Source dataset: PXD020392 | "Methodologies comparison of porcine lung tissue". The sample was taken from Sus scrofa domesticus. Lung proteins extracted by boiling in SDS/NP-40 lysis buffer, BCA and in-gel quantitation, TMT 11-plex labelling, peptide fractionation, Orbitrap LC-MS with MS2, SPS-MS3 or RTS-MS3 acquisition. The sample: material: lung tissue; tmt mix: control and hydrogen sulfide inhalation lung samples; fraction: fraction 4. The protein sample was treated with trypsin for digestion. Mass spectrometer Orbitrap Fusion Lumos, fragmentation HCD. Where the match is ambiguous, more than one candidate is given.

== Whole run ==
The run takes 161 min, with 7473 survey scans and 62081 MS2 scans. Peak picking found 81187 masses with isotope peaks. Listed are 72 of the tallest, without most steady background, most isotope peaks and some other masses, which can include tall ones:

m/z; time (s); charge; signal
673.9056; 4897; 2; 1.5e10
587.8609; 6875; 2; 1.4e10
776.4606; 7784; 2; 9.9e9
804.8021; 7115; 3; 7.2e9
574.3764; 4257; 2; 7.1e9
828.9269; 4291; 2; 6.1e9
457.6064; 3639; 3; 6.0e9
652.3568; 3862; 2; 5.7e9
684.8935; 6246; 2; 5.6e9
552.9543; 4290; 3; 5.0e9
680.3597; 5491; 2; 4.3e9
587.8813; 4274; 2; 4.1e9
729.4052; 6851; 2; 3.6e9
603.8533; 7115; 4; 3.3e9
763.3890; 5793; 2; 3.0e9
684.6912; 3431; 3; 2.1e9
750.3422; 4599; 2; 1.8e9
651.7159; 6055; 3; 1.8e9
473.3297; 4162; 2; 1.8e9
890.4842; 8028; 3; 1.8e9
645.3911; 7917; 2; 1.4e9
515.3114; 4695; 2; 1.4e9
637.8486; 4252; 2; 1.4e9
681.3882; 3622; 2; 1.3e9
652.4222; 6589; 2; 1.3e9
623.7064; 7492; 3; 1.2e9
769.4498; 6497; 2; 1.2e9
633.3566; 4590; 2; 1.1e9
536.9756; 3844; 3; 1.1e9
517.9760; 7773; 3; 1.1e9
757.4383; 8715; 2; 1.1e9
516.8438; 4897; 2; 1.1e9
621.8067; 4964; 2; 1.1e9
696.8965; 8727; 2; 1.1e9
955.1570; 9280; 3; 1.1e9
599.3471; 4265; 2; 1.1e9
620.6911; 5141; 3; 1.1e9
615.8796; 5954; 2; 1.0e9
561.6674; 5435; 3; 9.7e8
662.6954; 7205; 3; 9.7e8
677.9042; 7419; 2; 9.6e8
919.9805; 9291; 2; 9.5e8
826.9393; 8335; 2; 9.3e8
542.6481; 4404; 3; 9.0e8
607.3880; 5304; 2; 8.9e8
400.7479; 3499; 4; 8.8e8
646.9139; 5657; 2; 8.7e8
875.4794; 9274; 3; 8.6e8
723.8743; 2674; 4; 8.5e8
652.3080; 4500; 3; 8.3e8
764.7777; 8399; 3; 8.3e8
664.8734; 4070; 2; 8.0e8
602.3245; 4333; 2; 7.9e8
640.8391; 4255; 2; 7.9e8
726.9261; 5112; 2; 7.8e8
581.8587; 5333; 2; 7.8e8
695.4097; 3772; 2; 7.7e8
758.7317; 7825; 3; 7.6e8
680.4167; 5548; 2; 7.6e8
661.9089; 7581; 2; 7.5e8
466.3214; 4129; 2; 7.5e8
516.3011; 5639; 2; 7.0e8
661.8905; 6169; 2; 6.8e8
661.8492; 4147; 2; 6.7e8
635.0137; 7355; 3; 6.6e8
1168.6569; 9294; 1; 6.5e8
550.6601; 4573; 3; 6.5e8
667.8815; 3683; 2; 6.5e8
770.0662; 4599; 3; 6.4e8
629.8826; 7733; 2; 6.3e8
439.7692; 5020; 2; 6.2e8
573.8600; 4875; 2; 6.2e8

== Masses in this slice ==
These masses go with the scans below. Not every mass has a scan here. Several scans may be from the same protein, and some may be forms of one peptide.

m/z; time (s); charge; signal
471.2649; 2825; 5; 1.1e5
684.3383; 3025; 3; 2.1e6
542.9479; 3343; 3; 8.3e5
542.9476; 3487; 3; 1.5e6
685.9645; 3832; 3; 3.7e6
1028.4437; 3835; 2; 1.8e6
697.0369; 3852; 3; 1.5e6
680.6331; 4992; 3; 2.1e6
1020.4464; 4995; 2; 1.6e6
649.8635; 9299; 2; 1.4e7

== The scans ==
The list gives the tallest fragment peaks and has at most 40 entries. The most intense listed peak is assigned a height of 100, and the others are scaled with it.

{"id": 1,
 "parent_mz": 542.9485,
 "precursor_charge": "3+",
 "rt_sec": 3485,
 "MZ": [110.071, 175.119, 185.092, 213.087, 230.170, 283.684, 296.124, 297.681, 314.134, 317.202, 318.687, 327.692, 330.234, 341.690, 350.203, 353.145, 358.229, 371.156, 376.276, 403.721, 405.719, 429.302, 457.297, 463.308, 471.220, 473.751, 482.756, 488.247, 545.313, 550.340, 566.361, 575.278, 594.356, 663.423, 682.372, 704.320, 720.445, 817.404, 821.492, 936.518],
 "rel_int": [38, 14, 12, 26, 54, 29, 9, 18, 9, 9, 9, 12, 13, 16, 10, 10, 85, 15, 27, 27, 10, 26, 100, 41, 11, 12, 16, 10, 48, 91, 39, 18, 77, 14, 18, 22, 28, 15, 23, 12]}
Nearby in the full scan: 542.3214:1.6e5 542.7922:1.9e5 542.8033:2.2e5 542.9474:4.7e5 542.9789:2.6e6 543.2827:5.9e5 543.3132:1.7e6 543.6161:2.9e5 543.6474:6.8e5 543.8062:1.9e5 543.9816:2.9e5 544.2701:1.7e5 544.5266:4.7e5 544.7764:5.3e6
Explained peaks: 230.170: cleaved tag, 545.313: b3, 110.071: imm H, 704.320: y6, 682.372: b4, 575.278: y5, 341.690: b4 2+, 817.404: y7, 175.119: y1, 471.220: y4-NH3, 488.247: y4, 405.719: b5 2+, 296.124: int(ESP-H2O), 317.202: b1, 314.134: int(ESP)
Proposed peptide: [TMT6plex]-SIN[Deamidated]HQIESPSER (high, 98%)
From: LIM and calponin homology domains 1 (A0A8D0W1T0)

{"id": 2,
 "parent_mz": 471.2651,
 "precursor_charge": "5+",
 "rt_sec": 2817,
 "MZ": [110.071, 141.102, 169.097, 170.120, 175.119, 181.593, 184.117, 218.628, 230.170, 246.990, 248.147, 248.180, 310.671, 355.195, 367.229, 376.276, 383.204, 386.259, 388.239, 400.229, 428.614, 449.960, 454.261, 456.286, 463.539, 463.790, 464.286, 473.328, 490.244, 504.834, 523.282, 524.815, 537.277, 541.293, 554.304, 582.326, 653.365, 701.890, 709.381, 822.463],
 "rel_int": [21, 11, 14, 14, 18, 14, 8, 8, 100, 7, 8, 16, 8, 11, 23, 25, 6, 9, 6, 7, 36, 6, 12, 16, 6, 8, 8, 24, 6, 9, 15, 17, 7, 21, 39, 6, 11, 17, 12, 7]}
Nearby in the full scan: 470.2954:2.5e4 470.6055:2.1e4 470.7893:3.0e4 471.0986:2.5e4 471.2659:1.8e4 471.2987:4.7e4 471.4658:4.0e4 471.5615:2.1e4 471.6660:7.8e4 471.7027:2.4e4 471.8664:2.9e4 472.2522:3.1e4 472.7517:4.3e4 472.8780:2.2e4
Explained peaks: 230.170: cleaved tag, 554.304: y6, 367.229: b1, 541.293: b3, 110.071: imm H, 175.119: y1, 524.815: y8 2+, 701.890: y12 2+, 456.286: y7 2+, 523.282: b3-H2O, 169.097: int(PA), 709.381: b5, 454.261: b2, 653.365: y11 2+, 355.195: b5 2+, 141.102: int(PA-CO), 310.671: b4-H2O 2+, 184.117: b1 2+, 218.628: b2-H2O 2+, 822.463: b6, 400.229: y4, 537.277: y6-NH3, 582.326: y9 2+, 383.204: y4-NH3
Proposed peptide: [TMT6plex]-HSSPALQPAADHK[TMT6plex]PGPGAR (high, 99%)
From: Mannosyl-oligosaccharide 1,2-alpha-mannosidase IA (MAN1A1, O02773)

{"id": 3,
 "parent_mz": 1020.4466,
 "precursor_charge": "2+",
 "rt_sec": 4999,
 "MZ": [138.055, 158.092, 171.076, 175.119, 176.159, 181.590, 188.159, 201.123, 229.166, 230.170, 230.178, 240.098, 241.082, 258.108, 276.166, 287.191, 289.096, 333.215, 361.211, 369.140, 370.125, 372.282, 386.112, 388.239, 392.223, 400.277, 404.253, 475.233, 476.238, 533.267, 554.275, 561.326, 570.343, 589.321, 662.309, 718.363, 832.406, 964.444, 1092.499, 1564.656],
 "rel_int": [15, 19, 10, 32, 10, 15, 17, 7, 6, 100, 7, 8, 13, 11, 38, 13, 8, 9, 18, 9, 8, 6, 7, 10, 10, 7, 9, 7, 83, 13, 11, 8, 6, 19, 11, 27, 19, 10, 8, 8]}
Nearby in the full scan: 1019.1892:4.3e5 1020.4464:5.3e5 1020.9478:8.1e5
Explained peaks: 230.170: cleaved tag, 476.238: b2, 276.166: y2, 175.119: y1, 718.363: b4, 832.406: b5, 589.321: b3, 158.092: y1-NH3, 361.211: b1, 533.267: y4, 662.309: y5, 258.108: int(QE), 333.215: a1, 289.096: int(C[Carbamidomethyl]Q), 240.098: int(QE-H2O), 1564.656: y12, 561.326: a3
Proposed peptide: [TMT6plex]-MDLENC[Carbamidomethyl]QEEEQETR (high, 99%)
From: LIM and calponin homology domains 1 (A0A8D0W1T0)

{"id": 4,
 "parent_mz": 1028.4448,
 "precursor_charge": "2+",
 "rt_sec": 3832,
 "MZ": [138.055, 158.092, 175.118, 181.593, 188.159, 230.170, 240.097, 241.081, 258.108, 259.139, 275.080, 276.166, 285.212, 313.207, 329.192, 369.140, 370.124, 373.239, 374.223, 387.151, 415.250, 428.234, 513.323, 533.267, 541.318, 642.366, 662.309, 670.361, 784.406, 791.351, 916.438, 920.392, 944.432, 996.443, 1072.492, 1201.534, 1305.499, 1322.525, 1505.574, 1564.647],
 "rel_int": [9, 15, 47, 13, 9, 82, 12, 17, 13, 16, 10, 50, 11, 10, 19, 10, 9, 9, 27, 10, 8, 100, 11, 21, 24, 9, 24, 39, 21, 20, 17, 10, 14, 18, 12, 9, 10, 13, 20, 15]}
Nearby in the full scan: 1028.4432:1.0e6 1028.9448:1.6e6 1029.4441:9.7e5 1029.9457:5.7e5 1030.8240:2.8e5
Against scan 3, the neutral mass is about 16.00 Da heavier. The peaks in common include that scan's y1, y2, y4, y5 and y12.
Explained peaks: 428.234: b2-CH4SO, 230.170: cleaved tag, 276.166: y2, 175.118: y1, 670.361: b4-CH4SO, 662.309: y5, 541.318: b3-CH4SO, 784.406: b5-CH4SO, 533.267: y4, 791.351: y6, 996.443: precursor-CH4SO 2+, 259.139: y2-NH3, 1564.647: y12, 158.092: y1-NH3, 944.432: b6-CH4SO, 1322.525: y10, 1072.492: b7-CH4SO, 1305.499: y10-NH3, 387.151: int(QEE), 369.140: int(QEE-H2O), 920.392: y7, 1201.534: b8-CH4SO
Proposed peptide: [TMT6plex]-M[Oxidation]DLENC[Carbamidomethyl]QEEEQETR (high, 99%)
From: LIM and calponin homology domains 1 (A0A8D0W1T0)

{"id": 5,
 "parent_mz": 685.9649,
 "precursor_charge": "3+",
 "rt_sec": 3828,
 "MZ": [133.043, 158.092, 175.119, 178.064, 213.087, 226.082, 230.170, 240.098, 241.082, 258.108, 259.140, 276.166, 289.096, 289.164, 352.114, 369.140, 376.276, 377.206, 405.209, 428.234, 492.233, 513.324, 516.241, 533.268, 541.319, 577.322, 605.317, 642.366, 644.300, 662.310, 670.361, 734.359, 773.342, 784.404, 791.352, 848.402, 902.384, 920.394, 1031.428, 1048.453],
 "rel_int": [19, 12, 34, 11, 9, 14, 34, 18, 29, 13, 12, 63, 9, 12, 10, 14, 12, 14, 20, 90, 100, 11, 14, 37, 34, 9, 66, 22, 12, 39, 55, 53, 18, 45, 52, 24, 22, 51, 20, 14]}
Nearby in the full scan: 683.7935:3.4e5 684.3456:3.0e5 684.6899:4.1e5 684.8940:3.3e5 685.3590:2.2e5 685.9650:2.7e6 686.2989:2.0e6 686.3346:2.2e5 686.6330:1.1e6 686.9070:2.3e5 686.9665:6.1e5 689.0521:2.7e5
Same neutral mass as scan 4, in a different charge state and at about the same time. Recurring here: that scan's y1, y2, y4, y5, y6 and y7.
Explained peaks: 492.233: b2, 428.234: b2-CH4SO, 605.317: b3, 276.166: y2, 670.361: b4-CH4SO, 734.359: b4, 791.352: y6, 920.394: y7, 784.404: b5-CH4SO, 662.310: y5, 533.268: y4, 175.119: y1, 541.319: b3-CH4SO, 230.170: cleaved tag, 848.402: b5, 902.384: y7-H2O, 405.209: y3, 1031.428: y8-NH3, 133.043: imm C(cam), 240.098: int(QE-H2O), 773.342: y6-H2O, 516.241: y4-NH3, 377.206: b1, 1048.453: y8, 258.108: int(QE), 259.140: y2-NH3, 644.300: y5-H2O, 158.092: y1-NH3, 289.096: int(C[Carbamidomethyl]Q), 577.322: a3
Proposed peptide: [TMT6plex]-M[Oxidation]DLENC[Carbamidomethyl]QEEEQETR (high, 99%)
From: LIM and calponin homology domains 1 (A0A8D0W1T0)

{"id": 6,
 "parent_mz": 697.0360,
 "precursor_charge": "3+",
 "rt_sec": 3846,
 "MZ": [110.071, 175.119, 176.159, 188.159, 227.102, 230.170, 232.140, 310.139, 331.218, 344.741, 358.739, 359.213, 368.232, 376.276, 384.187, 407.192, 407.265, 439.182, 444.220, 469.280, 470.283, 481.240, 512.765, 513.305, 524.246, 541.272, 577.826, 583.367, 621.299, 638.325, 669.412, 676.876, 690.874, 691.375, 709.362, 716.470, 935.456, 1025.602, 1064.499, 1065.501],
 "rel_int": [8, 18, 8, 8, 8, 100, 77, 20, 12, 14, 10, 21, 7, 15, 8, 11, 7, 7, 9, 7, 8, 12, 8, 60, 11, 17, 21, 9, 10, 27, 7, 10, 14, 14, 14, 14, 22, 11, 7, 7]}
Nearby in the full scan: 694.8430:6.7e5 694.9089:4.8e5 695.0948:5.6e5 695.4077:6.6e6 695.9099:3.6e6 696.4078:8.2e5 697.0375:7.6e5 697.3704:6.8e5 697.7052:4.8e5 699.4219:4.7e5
Explained peaks: 230.170: cleaved tag, 232.140: y2, 513.305: b5 2+, 638.325: y6, 935.456: y9, 577.826: b6 2+, 359.213: b1, 310.139: int(PPD), 175.119: y1, 541.272: y5, 691.375: b8 2+ iso1, 716.470: b2, 690.874: b8 2+, 709.362: y7, 331.218: a1, 1025.602: b5, 524.246: y5-NH3, 407.192: int(PPPD), 358.739: b2 2+, 621.299: y6-NH3, 444.220: y4, 227.102: int(EP), 439.182: int(PPDE), 1065.501: y10 iso1, 1064.499: y10, 407.265: b3 2+
Proposed peptide: [TMT6plex]-EK[TMT6plex]PPDEPEAPPPDGR (high, 99%)
From: Death-inducer obliterator 1 (A0A8D1N7W3)

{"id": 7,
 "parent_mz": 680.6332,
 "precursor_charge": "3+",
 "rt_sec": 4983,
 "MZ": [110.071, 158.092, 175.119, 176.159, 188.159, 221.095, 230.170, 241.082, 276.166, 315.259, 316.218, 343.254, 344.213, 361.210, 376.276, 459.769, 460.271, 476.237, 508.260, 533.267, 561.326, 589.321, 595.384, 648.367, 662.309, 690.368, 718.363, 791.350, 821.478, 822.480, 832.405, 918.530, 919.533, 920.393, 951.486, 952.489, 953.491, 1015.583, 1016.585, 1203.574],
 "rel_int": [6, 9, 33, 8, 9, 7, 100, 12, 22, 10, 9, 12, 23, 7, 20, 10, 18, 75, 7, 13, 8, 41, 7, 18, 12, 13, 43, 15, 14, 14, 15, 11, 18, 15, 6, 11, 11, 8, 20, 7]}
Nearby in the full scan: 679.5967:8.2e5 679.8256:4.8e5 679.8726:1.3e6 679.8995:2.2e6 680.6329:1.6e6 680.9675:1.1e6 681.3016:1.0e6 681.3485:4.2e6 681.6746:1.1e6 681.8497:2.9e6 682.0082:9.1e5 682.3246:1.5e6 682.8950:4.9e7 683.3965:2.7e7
The same neutral mass as scan 3, at another charge and at about the same time. Shared peaks include scan 3's b2, b3, b4, b5, y1, y2, y4 and y5.
Explained peaks: 230.170: cleaved tag, 476.237: b2, 718.363: b4, 589.321: b3, 175.119: y1, 276.166: y2, 832.405: b5, 791.350: y6, 920.393: y7, 690.368: a4, 533.267: y4, 662.309: y5, 158.092: y1-NH3, 561.326: a3, 361.210: b1
Proposed peptide: [TMT6plex]-MDLENC[Carbamidomethyl]QEEEQETR (high, 99%)
From: LIM and calponin homology domains 1 (A0A8D0W1T0)

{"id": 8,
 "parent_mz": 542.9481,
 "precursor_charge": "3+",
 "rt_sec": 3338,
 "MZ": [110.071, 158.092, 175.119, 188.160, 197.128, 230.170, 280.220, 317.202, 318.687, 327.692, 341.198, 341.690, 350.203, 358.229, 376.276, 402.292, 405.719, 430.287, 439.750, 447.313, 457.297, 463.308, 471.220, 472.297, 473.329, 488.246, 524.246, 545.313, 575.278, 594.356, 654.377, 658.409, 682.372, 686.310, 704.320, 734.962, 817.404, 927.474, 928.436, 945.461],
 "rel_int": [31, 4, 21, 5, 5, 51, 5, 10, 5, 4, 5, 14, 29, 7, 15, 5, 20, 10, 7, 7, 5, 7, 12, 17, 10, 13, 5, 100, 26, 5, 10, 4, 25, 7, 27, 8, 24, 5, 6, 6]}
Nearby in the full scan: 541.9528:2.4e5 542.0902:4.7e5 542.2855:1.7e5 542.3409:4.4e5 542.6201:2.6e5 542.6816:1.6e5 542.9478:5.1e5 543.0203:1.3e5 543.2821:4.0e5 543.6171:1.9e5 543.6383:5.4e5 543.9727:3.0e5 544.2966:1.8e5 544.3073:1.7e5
Same precursor as scan 1, but 2 min earlier. Shared peaks include scan 1's b4, b4 2+, b5 2+, y1, y4, y5, y6 and y7.
Explained peaks: 545.313: b3, 230.170: cleaved tag, 110.071: imm H, 704.320: y6, 575.278: y5, 682.372: b4, 817.404: y7, 175.119: y1, 405.719: b5 2+, 341.690: b4 2+, 488.246: y4, 471.220: y4-NH3, 430.287: b2, 654.377: a4, 317.202: b1, 686.310: y6-H2O, 928.436: y8-NH3, 945.461: y8, 402.292: a2, 158.092: y1-NH3
Proposed peptide: [TMT6plex]-SIN[Deamidated]HQIESPSER (high, 99%)
From: LIM and calponin homology domains 1 (A0A8D0W1T0)

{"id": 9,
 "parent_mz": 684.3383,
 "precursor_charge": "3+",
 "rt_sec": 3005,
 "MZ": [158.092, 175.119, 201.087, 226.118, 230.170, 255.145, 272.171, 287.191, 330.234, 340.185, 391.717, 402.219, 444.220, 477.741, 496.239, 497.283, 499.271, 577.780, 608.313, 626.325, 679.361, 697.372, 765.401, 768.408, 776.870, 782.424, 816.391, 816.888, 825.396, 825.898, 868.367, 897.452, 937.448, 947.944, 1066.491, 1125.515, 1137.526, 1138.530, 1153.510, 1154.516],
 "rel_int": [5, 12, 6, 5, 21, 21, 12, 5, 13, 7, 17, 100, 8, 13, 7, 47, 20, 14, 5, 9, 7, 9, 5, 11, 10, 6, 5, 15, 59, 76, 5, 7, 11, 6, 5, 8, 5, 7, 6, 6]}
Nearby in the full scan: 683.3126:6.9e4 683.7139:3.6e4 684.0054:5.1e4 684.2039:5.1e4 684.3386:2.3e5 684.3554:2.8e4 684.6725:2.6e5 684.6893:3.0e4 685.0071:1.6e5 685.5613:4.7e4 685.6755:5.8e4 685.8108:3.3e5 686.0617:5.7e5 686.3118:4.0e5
Explained peaks: 402.219: b2, 825.898: y15 2+ iso1, 825.396: y15 2+, 497.283: y4, 255.145: y2-NH3, 230.170: cleaved tag, 499.271: b3, 391.717: y6 2+, 816.888: y15-NH3 2+, 577.780: y10 2+, 477.741: y8 2+, 272.171: y2, 175.119: y1, 768.408: b6, 937.448: y8-NH3, 776.870: y14 2+, 626.325: y5, 697.372: b5, 679.361: b5-H2O, 897.452: b7, 496.239: int(PPTAE), 782.424: y6, 201.087: int(AE), 1066.491: y9-NH3, 608.313: y5-H2O, 765.401: y6-NH3, 226.118: int(PQ), 287.191: b1, 816.391: y15-H2O 2+, 158.092: y1-NH3, 1137.526: y10-NH3
Proposed peptide: [TMT6plex]-GDPPTAEAEGDREPQPR (high, 99%)
From: Death-inducer obliterator 1 (A0A8D1N7W3)

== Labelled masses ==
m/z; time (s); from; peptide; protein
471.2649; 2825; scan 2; [TMT6plex]-HSSPALQPAADHK[TMT6plex]PGPGAR; MAN1A1
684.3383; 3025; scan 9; [TMT6plex]-GDPPTAEAEGDREPQPR; Death-inducer obliterator 1 (A0A8D1N7W3)
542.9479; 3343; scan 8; [TMT6plex]-SIN[Deamidated]HQIESPSER; LIM and calponin homology domains 1 (A0A8D0W1T0)
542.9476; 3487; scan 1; [TMT6plex]-SIN[Deamidated]HQIESPSER; LIM and calponin homology domains 1 (A0A8D0W1T0)
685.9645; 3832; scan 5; [TMT6plex]-M[Oxidation]DLENC[Carbamidomethyl]QEEEQETR; LIM and calponin homology domains 1 (A0A8D0W1T0)
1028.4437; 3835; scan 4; [TMT6plex]-M[Oxidation]DLENC[Carbamidomethyl]QEEEQETR; LIM and calponin homology domains 1 (A0A8D0W1T0)
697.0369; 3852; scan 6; [TMT6plex]-EK[TMT6plex]PPDEPEAPPPDGR; Death-inducer obliterator 1 (A0A8D1N7W3)
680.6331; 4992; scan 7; [TMT6plex]-MDLENC[Carbamidomethyl]QEEEQETR; LIM and calponin homology domains 1 (A0A8D0W1T0)
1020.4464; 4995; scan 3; [TMT6plex]-MDLENC[Carbamidomethyl]QEEEQETR; LIM and calponin homology domains 1 (A0A8D0W1T0)
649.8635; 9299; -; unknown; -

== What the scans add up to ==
- Scans 1, 3, 4, 5, 7 and 8: 2 peptides of LIM and calponin homology domains 1 (A0A8D0W1T0). These scans cover residues 1403-1416 and 1512-1523 of its 1629 residues.
- Scans 6 and 9: 2 peptides of Death-inducer obliterator 1 (A0A8D1N7W3). These scans cover residues 1713-1729 and 2082-2096 of its 2229 residues.